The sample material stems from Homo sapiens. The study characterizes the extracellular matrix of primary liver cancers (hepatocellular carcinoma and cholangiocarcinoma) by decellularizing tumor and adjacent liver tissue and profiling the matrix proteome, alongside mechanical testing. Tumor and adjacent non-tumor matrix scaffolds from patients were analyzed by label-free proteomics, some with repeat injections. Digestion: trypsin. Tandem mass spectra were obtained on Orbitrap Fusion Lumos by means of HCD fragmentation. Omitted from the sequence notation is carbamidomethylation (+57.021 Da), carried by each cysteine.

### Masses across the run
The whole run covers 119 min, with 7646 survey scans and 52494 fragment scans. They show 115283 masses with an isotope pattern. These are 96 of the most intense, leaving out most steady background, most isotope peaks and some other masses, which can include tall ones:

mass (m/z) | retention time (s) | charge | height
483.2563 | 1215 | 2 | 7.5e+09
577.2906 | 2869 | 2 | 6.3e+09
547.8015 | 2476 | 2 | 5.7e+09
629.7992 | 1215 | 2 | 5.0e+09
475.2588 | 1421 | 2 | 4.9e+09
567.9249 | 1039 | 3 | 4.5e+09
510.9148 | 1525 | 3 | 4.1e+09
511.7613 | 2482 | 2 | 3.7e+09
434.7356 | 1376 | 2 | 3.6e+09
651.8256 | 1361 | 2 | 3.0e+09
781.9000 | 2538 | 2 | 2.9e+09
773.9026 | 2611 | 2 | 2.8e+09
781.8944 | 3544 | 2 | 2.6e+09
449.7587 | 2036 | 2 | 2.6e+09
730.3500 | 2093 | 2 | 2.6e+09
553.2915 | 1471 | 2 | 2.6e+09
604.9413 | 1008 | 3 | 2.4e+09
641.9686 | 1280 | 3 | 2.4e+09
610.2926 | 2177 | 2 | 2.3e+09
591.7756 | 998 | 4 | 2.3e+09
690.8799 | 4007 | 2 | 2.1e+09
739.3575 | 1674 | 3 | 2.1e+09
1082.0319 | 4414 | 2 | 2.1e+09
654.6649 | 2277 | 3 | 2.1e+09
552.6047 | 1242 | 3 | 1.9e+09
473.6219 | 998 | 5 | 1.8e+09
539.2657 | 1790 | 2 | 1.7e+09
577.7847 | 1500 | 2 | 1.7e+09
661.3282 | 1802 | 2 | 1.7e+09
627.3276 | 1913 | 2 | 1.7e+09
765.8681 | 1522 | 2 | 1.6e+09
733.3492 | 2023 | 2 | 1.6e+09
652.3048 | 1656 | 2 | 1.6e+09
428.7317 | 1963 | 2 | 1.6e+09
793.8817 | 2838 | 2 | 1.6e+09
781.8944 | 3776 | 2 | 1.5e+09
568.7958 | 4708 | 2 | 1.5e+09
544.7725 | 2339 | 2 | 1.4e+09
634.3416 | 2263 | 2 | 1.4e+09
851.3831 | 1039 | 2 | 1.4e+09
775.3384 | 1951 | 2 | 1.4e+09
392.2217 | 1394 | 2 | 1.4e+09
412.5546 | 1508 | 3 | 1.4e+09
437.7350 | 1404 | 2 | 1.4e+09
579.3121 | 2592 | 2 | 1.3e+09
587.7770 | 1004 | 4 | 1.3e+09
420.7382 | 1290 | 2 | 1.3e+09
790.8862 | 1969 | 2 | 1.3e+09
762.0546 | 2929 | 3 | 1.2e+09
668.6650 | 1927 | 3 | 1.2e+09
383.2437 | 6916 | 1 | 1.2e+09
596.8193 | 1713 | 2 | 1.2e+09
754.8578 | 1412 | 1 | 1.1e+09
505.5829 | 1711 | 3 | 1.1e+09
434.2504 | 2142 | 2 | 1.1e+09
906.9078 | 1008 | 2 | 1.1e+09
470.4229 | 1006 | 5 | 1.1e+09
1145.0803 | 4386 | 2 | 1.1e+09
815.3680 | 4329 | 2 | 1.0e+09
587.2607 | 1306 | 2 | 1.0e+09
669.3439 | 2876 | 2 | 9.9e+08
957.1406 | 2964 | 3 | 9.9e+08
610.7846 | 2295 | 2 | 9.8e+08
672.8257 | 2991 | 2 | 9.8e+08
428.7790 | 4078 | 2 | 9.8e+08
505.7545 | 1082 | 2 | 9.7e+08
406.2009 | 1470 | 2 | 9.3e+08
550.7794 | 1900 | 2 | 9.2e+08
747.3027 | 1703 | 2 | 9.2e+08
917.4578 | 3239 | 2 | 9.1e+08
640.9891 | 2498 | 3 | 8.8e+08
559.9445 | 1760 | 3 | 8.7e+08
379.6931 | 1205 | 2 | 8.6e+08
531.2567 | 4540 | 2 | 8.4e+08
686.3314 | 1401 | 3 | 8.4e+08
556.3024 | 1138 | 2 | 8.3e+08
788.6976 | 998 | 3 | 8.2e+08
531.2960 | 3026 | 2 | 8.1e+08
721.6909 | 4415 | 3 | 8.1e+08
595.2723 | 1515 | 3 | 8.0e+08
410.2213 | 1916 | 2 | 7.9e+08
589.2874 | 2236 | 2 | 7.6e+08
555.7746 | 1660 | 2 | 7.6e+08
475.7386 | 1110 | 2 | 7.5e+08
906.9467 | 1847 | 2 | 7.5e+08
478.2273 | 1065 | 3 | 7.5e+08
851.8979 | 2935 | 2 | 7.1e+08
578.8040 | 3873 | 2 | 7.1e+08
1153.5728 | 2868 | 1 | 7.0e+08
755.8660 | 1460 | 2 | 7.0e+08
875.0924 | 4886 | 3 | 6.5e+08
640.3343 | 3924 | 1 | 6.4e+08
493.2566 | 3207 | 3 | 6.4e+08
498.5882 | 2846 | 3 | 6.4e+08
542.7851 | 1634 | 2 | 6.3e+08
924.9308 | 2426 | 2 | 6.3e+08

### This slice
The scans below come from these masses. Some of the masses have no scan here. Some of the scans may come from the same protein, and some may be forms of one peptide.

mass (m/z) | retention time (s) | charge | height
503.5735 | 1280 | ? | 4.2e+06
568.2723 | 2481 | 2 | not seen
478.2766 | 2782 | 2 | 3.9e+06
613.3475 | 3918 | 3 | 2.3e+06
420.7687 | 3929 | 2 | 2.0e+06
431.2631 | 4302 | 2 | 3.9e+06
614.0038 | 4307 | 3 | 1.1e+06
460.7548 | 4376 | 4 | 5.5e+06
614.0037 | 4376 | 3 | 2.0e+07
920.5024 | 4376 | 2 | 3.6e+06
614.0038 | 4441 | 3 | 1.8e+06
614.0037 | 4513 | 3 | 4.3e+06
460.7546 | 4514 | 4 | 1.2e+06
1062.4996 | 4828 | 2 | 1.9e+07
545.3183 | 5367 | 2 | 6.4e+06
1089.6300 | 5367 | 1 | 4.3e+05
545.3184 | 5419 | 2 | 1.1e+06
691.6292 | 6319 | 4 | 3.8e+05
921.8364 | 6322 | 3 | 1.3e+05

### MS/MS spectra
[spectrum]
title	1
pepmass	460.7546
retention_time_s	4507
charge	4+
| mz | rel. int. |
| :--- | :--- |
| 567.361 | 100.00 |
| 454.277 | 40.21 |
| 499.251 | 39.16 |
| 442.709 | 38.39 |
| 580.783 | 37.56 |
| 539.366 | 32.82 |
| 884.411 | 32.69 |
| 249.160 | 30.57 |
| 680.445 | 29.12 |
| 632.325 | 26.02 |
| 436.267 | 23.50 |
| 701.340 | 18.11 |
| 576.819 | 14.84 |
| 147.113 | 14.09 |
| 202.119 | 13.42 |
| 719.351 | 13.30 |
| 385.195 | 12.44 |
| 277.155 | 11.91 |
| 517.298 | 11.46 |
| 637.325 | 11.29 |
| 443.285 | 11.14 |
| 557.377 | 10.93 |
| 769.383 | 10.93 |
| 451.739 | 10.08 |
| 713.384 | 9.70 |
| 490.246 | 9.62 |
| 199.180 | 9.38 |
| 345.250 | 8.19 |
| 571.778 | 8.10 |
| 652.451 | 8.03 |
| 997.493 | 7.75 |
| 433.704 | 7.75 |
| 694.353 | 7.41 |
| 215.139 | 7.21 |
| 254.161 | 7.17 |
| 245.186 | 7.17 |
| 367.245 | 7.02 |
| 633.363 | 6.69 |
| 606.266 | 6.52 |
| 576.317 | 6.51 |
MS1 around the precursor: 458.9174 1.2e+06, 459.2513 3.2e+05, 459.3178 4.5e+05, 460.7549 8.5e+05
ID: RPLSLLYLDHN[Deamidated]GN[Deamidated]VVK - high
Source protein: Inhibin beta E chain (INHBE, P58166)
Fragment annotation: 567.36 (b(5)), 454.28 (b(4)), 499.25 (y(9)(2+)), 442.71 (y(8)(2+)), 580.78 (y(10)(2+)), 539.37 (a(5)), 884.41 (y(8)), 249.16 (LY-CO internal), 680.45 (b(6)), 632.33 (y(6)), 436.27 (b(4)-H2O), 147.11 (y(1)), 385.20 (y(7)(2+)), 277.16 (LY internal), 517.30 (y(5)), 637.33 (y(11)(2+)), 769.38 (y(7)), 490.25 (y(9)-H2O(2+)), 345.25 (y(3)), 571.78 (y(10)-H2O(2+)), 652.45 (a(6)), 997.49 (y(9)), 433.70 (y(8)-H2O(2+)), 254.16 (b(2)), 367.25 (b(3))

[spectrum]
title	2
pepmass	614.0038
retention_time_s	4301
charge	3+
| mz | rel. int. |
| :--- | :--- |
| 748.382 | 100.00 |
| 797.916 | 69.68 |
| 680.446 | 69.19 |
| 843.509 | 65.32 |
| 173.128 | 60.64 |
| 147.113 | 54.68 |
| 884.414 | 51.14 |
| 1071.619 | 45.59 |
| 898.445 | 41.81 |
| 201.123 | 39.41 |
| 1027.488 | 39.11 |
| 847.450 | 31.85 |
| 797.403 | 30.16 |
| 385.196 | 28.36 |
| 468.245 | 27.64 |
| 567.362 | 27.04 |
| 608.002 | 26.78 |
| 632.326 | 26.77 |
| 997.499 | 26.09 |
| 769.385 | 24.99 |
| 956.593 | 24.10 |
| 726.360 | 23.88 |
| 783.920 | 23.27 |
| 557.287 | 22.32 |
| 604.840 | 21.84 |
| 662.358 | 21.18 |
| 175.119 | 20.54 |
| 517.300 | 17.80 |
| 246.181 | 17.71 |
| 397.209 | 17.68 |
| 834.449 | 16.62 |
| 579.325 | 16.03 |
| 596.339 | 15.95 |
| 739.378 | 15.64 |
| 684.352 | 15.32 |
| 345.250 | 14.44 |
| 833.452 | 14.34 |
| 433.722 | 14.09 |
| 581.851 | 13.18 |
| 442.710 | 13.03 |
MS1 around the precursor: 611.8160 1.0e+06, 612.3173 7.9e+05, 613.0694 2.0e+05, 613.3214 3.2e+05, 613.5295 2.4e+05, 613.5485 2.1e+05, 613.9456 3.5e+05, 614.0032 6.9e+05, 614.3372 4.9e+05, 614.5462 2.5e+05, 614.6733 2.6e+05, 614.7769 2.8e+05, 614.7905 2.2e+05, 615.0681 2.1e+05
Same neutral mass as scan 1, at another charge, but 3 min earlier. Shared peaks include scan 1's y(3), y(5), y(6), y(7), y(7)(2+), y(8), y(8)(2+) and y(9).
ID: RPLSLLYLDHN[Deamidated]GN[Deamidated]VVK - high
Source protein: Inhibin beta E chain (INHBE, P58166)
Fragment annotation: 748.38 (b(13)(2+)), 797.92 (b(14)(2+)), 680.45 (b(6)), 843.51 (b(7)), 173.13 (y(3)(2+)), 147.11 (y(1)), 884.41 (y(8)), 1071.62 (b(9)), 201.12 (LS internal), 847.45 (b(15)(2+)), 385.20 (y(7)(2+)), 567.36 (b(5)), 608.00 (precursor-H2O(3+)), 632.33 (y(6)), 997.50 (y(9)), 769.39 (y(7)), 956.59 (b(8)), 604.84 (b(10)(2+)), 662.36 (b(11)(2+)), 175.12 (b(3)-H2O(2+)), 517.30 (y(5)), 246.18 (y(2)), 739.38 (b(13)-H2O(2+)), 345.25 (y(3)), 833.45 (y(15)-H2O(2+)), 442.71 (y(8)(2+))

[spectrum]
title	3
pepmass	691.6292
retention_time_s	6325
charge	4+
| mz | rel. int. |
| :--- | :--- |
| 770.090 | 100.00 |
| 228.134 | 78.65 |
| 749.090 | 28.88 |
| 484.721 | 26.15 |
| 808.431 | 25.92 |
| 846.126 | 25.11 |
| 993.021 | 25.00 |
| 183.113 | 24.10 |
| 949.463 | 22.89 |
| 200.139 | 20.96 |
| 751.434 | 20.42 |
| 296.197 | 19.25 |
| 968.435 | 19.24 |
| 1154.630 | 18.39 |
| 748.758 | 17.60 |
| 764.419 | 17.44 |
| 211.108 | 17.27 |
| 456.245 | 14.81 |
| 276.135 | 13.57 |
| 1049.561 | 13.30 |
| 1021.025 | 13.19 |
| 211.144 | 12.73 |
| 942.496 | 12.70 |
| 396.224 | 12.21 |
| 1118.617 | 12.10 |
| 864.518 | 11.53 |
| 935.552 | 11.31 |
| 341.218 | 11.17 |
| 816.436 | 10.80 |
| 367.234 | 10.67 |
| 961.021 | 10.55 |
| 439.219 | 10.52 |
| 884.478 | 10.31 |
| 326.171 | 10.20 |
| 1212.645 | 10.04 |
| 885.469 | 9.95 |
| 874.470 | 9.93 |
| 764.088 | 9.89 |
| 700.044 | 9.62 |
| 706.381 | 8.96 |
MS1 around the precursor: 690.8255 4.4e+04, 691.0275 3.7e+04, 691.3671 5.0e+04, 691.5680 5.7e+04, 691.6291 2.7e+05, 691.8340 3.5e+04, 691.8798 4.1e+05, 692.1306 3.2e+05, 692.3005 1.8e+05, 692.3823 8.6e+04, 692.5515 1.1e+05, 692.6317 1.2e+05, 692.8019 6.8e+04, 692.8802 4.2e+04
ID: LNLDPLITHTLNLDKINEAVELM[Oxidation]K - fairly high
Source protein: Alcohol dehydrogenase 6 (ADH6, P28332)
Fragment annotation: 770.09 (y(20)(3+)), 228.13 (b(2)), 808.43 (y(21)(3+)), 846.13 (y(22)(3+)), 993.02 (y(17)(2+)), 949.46 (y(8)), 200.14 (a(2)), 1154.63 (y(20)(2+)), 211.11 (b(2)-NH3), 456.25 (b(4)), 276.14 (y(2)-H2O), 1049.56 (y(18)(2+)), 211.14 (PL internal), 942.50 (y(16)(2+)), 1118.62 (b(10)), 341.22 (b(3)), 961.02 (y(17)-CH4SO(2+)), 439.22 (b(4)-NH3), 326.17 (LDP internal), 885.47 (y(8)-CH4SO), 700.04 (y(18)(3+)), 706.38 (y(6))

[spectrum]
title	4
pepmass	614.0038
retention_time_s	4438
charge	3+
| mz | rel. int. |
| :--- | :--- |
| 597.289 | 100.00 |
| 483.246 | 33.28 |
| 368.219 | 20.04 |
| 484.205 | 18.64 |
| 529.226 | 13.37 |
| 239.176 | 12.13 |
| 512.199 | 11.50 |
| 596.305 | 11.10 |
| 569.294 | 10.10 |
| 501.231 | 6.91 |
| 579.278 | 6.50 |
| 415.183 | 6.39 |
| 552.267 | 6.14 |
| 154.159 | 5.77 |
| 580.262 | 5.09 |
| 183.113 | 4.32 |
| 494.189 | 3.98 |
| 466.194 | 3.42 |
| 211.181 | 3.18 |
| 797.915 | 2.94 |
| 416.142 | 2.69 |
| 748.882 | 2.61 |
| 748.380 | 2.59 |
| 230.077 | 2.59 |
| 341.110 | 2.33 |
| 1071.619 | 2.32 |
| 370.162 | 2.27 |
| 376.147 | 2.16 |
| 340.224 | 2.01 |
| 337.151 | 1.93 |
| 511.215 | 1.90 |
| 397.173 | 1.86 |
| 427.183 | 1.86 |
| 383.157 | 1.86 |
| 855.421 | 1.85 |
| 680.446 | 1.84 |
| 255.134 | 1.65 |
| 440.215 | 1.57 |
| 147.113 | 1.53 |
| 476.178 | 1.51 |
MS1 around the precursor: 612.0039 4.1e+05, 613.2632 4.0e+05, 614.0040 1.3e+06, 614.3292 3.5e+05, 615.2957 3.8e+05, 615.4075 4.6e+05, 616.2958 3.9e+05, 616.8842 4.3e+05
ID: RPLSLLYLDHN[Deamidated]GN[Deamidated]VVK - low
Source protein: Inhibin beta E chain (INHBE, P58166), if the peptide is right
Fragment annotation: 797.92 (b(14)(2+)), 748.88 (b(13)(2+) iso1), 748.38 (b(13)(2+)), 1071.62 (b(9)), 680.45 (b(6)), 147.11 (y(1))

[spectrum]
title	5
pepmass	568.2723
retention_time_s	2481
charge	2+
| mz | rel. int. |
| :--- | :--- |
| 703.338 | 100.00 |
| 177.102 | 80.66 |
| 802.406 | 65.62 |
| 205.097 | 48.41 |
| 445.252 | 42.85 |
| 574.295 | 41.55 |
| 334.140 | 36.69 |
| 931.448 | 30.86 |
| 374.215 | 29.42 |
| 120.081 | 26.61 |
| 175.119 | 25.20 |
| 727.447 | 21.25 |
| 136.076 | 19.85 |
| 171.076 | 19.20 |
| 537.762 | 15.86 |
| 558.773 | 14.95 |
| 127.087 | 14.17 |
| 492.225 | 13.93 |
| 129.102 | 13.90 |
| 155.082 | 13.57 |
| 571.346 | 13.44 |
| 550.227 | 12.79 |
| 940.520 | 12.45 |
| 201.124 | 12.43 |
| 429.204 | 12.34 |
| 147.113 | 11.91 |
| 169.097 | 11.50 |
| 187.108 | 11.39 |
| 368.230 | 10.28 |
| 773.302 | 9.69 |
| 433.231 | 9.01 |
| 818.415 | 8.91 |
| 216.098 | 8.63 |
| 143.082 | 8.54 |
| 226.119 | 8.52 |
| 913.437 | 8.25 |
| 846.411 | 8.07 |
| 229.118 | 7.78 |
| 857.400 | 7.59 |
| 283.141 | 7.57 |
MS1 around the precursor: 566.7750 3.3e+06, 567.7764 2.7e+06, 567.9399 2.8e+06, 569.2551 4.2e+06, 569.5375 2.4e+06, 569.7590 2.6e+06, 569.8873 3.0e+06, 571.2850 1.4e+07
ID: GFEVEEAGAAR - high
Source protein: A disintegrin and metalloproteinase with thrombospondin motifs 17 (ADAMTS17, Q8TE56)
Fragment annotation: 703.34 (y(7)), 177.10 (a(2)), 802.41 (y(8)), 205.10 (b(2)), 445.25 (y(5)), 574.30 (y(6)), 334.14 (b(3)), 931.45 (y(9)), 374.22 (y(4)), 120.08 (imm. F), 175.12 (y(1)), 201.12 (EV-CO internal), 143.08 (AA internal), 913.44 (y(9)-H2O), 229.12 (EV internal)

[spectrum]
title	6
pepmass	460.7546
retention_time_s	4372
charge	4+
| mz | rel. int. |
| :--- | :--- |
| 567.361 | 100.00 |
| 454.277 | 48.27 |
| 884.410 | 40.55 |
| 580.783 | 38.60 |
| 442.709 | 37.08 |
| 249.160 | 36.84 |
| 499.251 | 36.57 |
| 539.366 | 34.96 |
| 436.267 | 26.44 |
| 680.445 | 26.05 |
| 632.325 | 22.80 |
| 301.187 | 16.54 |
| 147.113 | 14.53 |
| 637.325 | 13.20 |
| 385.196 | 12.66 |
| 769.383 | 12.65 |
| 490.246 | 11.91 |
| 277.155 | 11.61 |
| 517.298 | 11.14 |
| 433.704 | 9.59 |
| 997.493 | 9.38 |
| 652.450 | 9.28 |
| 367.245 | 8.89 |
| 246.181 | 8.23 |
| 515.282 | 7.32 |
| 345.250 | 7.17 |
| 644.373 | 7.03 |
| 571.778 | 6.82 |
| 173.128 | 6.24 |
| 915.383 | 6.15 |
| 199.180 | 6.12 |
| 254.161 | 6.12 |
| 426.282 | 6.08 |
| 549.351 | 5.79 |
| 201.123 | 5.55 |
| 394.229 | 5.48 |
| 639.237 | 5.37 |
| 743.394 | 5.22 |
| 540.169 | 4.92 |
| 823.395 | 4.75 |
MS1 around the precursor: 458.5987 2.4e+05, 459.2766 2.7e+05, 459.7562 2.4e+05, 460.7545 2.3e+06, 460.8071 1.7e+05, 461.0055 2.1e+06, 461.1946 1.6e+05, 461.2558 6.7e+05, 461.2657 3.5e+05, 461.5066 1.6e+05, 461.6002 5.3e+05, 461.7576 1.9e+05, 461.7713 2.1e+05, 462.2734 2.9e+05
The same precursor as scan 1, but 2 min earlier. Recurring here: scan 1's y(7), y(7)(2+), y(8), y(8)(2+), y(9), y(9)(2+), y(10)(2+) and y(11)(2+).
ID: RPLSLLYLDHN[Deamidated]GN[Deamidated]VVK - high
Source protein: Inhibin beta E chain (INHBE, P58166)
Fragment annotation: 567.36 (b(5)), 454.28 (b(4)), 884.41 (y(8)), 580.78 (y(10)(2+)), 442.71 (y(8)(2+)), 249.16 (LY-CO internal), 499.25 (y(9)(2+)), 539.37 (a(5)), 436.27 (b(4)-H2O), 680.45 (b(6)), 632.33 (y(6)), 147.11 (y(1)), 637.33 (y(11)(2+)), 385.20 (y(7)(2+)), 769.38 (y(7)), 490.25 (y(9)-H2O(2+)), 277.16 (LY internal), 517.30 (y(5)), 433.70 (y(8)-H2O(2+)), 997.49 (y(9)), 652.45 (a(6)), 367.25 (b(3)), 246.18 (y(2)), 345.25 (y(3)), 571.78 (y(10)-H2O(2+)), 173.13 (y(3)(2+)), 254.16 (b(2)), 426.28 (a(4)), 549.35 (b(5)-H2O), 201.12 (LS internal)

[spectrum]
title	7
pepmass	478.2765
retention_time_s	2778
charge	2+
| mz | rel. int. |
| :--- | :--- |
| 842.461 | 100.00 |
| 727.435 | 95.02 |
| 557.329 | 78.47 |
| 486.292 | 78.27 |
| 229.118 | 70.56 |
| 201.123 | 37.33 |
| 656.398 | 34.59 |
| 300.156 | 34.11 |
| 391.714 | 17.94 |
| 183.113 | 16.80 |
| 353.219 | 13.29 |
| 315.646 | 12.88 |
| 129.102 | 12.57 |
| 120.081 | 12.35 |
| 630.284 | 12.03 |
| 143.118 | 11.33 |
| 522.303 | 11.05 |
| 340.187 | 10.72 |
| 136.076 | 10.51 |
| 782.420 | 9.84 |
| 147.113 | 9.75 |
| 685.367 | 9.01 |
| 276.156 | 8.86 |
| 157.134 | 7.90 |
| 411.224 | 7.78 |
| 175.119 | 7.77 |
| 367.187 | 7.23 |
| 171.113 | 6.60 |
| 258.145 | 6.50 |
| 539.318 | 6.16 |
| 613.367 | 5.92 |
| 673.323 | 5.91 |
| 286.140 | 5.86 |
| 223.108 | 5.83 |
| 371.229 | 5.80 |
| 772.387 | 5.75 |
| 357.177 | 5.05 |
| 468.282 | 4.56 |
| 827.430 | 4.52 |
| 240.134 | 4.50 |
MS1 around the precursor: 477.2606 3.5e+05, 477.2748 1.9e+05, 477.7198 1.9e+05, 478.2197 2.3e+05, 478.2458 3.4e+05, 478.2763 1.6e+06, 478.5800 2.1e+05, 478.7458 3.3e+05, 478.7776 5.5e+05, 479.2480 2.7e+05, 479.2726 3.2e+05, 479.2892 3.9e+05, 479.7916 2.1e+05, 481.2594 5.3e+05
ID: IDAVAPLEK - high
Source protein: Alcohol dehydrogenase 6 (ADH6, P28332)
Fragment annotation: 842.46 (y(8)), 727.44 (y(7)), 557.33 (y(5)), 486.29 (y(4)), 229.12 (b(2)), 201.12 (a(2)), 656.40 (y(6)), 300.16 (b(3)), 129.10 (y(1)-H2O), 143.12 (AV-CO internal), 340.19 (PLE internal), 147.11 (y(1)), 276.16 (y(2)), 411.22 (APLE internal), 171.11 (AV internal), 258.15 (y(2)-H2O), 539.32 (y(5)-H2O), 286.14 (DAV internal), 371.23 (y(3)-H2O), 357.18 (DAVA internal), 468.28 (y(4)-H2O)

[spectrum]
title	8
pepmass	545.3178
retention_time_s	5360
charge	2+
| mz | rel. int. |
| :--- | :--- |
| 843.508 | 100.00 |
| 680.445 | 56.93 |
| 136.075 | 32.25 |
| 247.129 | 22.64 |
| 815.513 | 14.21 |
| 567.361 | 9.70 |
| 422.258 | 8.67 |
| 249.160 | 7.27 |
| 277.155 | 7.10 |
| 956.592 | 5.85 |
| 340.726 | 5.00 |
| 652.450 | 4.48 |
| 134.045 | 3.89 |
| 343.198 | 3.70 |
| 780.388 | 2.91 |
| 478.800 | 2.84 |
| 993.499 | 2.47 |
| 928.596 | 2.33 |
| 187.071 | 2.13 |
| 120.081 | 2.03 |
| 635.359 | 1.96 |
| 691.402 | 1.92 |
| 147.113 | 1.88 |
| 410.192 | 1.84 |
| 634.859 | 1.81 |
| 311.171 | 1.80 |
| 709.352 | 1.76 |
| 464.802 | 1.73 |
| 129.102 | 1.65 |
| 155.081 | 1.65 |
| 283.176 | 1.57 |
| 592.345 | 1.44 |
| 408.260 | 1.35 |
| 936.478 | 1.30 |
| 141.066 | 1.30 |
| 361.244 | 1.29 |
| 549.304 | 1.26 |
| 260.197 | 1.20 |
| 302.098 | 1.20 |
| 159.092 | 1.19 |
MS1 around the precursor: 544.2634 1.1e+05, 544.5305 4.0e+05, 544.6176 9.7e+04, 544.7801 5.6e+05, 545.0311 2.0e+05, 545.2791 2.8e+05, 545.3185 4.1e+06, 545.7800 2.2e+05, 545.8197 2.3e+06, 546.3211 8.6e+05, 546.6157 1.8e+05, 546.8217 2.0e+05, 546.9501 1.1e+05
Relative to scan 1, the neutral mass is about 750.37 Da lighter. Shared peaks include that scan's b(5) and b(6). Shifted by that mass: scan 1's y(8) to 134.05 (y(1) here), y(9) to 247.13 (y(2) here).
ID: RPLSLLYLD - fairly high
Source protein: Inhibin beta E chain (INHBE, P58166)
Fragment annotation: 843.51 (b(7)), 680.45 (b(6)), 136.08 (imm. Y), 247.13 (y(2)), 815.51 (a(7)), 567.36 (b(5)), 422.26 (b(7)(2+)), 249.16 (LY-CO internal), 277.16 (LY internal), 956.59 (b(8)), 340.73 (b(6)(2+)), 652.45 (a(6)), 134.05 (y(1)), 478.80 (b(8)(2+)), 928.60 (a(8)), 410.19 (y(3))

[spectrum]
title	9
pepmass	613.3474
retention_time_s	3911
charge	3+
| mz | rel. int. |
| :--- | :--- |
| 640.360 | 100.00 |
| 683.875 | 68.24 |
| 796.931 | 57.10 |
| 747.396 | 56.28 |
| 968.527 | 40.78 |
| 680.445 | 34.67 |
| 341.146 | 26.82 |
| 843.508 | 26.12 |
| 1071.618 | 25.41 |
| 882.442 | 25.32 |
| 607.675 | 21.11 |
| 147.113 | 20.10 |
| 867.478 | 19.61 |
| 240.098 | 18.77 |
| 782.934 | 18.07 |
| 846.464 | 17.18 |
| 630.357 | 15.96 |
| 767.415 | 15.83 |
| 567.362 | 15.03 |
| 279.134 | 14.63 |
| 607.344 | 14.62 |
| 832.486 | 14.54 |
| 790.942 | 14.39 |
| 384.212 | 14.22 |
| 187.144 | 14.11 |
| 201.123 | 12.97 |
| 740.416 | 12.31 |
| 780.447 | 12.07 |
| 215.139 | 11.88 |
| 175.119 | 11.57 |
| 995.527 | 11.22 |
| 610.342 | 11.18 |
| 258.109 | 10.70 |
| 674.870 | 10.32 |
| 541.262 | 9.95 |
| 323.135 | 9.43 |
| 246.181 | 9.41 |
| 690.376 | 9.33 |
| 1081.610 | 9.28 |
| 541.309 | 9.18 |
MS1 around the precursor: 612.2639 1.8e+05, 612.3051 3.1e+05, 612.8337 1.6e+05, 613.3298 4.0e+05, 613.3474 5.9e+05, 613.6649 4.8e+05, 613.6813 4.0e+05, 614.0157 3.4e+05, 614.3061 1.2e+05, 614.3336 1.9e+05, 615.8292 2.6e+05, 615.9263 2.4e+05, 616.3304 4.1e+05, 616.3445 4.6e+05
Against scan 1, the neutral mass is about 1.97 Da lighter. The peaks in common include scan 1's b(5), b(6) and y(1). Shifted by that mass, divided by the ion's charge: that scan's y(6) to 630.36, y(7) to 767.42, y(7)(2+) to 384.21, y(8) to 882.44, y(9) to 995.53.
ID: RPLSLLYLDHNGNVVK - high
Source protein: Inhibin beta E chain (INHBE, P58166)
Fragment annotation: 683.88 (y(12)-H2O(2+)), 796.93 (b(14)(2+)), 747.40 (b(13)(2+)), 680.45 (b(6)), 843.51 (b(7)), 1071.62 (b(9)), 882.44 (y(8)), 607.68 (precursor-NH3(3+)), 147.11 (y(1)), 846.46 (b(15)(2+)), 630.36 (y(6)), 767.42 (y(7)), 567.36 (b(5)), 607.34 (precursor-H2O(3+)), 384.21 (y(7)(2+)), 201.12 (LS internal), 175.12 (b(3)-H2O(2+)), 995.53 (y(9)), 246.18 (y(2)), 690.38 (b(12)(2+))

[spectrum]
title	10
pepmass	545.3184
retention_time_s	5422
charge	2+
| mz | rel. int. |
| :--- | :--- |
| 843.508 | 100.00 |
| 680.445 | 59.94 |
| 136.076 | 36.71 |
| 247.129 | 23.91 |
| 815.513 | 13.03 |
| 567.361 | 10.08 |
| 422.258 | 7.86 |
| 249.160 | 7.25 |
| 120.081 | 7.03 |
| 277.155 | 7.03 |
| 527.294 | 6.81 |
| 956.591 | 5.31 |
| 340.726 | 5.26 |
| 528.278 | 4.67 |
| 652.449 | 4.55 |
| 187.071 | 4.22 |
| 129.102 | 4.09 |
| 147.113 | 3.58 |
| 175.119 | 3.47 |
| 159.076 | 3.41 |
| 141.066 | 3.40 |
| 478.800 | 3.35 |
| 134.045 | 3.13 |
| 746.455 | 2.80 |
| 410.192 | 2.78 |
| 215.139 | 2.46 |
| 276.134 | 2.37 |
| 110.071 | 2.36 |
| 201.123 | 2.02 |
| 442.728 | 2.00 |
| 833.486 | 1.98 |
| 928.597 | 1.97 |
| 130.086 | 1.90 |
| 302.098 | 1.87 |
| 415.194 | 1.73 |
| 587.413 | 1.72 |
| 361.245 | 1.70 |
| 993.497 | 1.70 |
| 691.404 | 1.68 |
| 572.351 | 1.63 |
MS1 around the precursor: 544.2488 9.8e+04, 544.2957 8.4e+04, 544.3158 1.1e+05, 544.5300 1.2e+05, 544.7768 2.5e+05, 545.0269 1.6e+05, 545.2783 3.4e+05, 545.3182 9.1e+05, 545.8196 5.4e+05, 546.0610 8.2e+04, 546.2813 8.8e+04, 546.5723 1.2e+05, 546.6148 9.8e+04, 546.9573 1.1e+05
The same precursor as scan 8. Recurring here: that scan's b(6)(2+), b(7), b(7)(2+), b(8), b(8)(2+), y(1), y(2) and y(3).
ID: RPLSLLYLD - fairly high
Source protein: Inhibin beta E chain (INHBE, P58166)
Fragment annotation: 843.51 (b(7)), 680.45 (b(6)), 136.08 (imm. Y), 247.13 (y(2)), 815.51 (a(7)), 567.36 (b(5)), 422.26 (b(7)(2+)), 249.16 (LY-CO internal), 277.16 (LY internal), 956.59 (b(8)), 340.73 (b(6)(2+)), 652.45 (a(6)), 478.80 (b(8)(2+)), 134.05 (y(1)), 410.19 (y(3)), 201.12 (LS internal), 928.60 (a(8))

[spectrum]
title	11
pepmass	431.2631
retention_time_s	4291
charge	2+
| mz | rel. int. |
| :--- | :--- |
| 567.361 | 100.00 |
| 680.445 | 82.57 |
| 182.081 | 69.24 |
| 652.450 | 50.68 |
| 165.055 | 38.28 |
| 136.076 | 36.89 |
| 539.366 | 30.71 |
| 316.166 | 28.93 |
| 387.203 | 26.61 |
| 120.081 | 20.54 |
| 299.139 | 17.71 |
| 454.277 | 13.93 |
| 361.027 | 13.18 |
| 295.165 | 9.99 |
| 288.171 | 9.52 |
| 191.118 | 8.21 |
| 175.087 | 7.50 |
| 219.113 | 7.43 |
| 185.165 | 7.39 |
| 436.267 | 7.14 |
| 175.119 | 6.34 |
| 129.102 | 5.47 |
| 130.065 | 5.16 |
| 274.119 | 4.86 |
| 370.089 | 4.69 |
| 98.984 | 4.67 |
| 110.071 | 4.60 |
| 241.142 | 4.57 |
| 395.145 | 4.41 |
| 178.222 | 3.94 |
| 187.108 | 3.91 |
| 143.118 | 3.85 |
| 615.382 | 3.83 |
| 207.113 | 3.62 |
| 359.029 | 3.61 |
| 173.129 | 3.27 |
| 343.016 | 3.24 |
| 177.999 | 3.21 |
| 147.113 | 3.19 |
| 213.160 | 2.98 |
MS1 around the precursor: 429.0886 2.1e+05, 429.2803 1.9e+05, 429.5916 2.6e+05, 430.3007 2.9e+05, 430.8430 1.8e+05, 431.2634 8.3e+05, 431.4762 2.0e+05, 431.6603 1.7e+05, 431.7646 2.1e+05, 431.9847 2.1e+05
Against scan 8, the neutral mass is about 228.11 Da lighter. The peaks in common include scan 8's b(5) and b(6). Moved by the same mass: that scan's y(3) to 182.08 (y(1) here).
ID: RPLSLLY - medium
Source protein: Inhibin beta E chain (INHBE, P58166) (or a close relative), if the peptide is right
Fragment annotation: 567.36 (b(5)), 680.45 (b(6)), 182.08 (y(1)), 652.45 (a(6)), 136.08 (imm. Y), 539.37 (a(5)), 454.28 (b(4)), 295.17 (y(2)), 436.27 (b(4)-H2O)

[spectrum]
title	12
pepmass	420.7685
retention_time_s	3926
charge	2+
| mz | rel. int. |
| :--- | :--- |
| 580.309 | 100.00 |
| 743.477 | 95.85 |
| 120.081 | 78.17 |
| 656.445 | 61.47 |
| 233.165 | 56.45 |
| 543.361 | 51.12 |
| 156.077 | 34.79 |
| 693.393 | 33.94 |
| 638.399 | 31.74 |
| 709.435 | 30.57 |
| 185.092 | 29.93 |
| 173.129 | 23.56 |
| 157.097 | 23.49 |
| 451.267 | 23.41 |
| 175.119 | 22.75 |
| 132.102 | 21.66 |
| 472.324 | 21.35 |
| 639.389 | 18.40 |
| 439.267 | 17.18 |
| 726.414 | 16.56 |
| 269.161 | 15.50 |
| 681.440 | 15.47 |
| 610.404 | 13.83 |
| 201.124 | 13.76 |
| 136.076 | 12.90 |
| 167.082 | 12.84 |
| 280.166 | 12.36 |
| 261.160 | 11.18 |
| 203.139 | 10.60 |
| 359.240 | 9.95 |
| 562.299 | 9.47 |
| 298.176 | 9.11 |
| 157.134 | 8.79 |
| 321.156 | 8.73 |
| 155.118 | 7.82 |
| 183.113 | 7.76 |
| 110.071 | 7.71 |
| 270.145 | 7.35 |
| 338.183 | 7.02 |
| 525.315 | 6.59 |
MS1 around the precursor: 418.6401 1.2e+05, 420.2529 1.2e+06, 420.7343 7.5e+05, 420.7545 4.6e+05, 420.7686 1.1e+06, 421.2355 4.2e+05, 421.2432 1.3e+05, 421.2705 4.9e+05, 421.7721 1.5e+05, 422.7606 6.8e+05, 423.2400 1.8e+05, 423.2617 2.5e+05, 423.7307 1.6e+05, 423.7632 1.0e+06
ID: PSLALLAR - fairly high
Fragment annotation: 743.48 (y(7)), 656.45 (y(6)), 543.36 (y(5)), 185.09 (b(2)), 157.10 (a(2)), 175.12 (y(1)), 472.32 (y(4)), 167.08 (b(2)-H2O), 280.17 (b(3)-H2O), 359.24 (y(3)), 298.18 (b(3))

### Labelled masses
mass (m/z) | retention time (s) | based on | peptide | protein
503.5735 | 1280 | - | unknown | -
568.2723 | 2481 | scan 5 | GFEVEEAGAAR | ADAMTS17
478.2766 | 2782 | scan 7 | IDAVAPLEK | ADH6
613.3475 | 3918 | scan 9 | RPLSLLYLDHNGNVVK | INHBE
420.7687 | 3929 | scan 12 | PSLALLAR | -
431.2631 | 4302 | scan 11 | RPLSLLY (uncertain) | INHBE (or a close relative), if the peptide is right
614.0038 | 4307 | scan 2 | RPLSLLYLDHN[Deamidated]GN[Deamidated]VVK | INHBE
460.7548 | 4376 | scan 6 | RPLSLLYLDHN[Deamidated]GN[Deamidated]VVK | INHBE
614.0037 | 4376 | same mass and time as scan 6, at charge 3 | RPLSLLYLDHN[Deamidated]GN[Deamidated]VVK | INHBE
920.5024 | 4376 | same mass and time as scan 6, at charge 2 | RPLSLLYLDHN[Deamidated]GN[Deamidated]VVK | INHBE
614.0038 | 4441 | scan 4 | RPLSLLYLDHN[Deamidated]GN[Deamidated]VVK (only a guess) | INHBE, if the peptide is right
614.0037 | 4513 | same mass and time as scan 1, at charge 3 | RPLSLLYLDHN[Deamidated]GN[Deamidated]VVK | INHBE
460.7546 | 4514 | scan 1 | RPLSLLYLDHN[Deamidated]GN[Deamidated]VVK | INHBE
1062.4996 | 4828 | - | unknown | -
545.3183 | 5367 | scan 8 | RPLSLLYLD | INHBE
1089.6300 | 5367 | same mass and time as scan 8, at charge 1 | RPLSLLYLD | INHBE
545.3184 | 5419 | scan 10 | RPLSLLYLD | INHBE
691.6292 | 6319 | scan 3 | LNLDPLITHTLNLDKINEAVELM[Oxidation]K | ADH6
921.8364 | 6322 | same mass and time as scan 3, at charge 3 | LNLDPLITHTLNLDKINEAVELM[Oxidation]K | ADH6

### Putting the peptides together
- Scans 1, 2, 6, 8, 9 and 10: 2 peptides of Inhibin beta E chain (INHBE, P58166). These scans cover residues 321-336 of its 350 residues. Scans 4 and 11 may belong here too.
- Scans 3 and 7: 2 peptides of Alcohol dehydrogenase 6 (ADH6, P28332). These scans cover residues 161-169 and 341-364 of its 368 residues.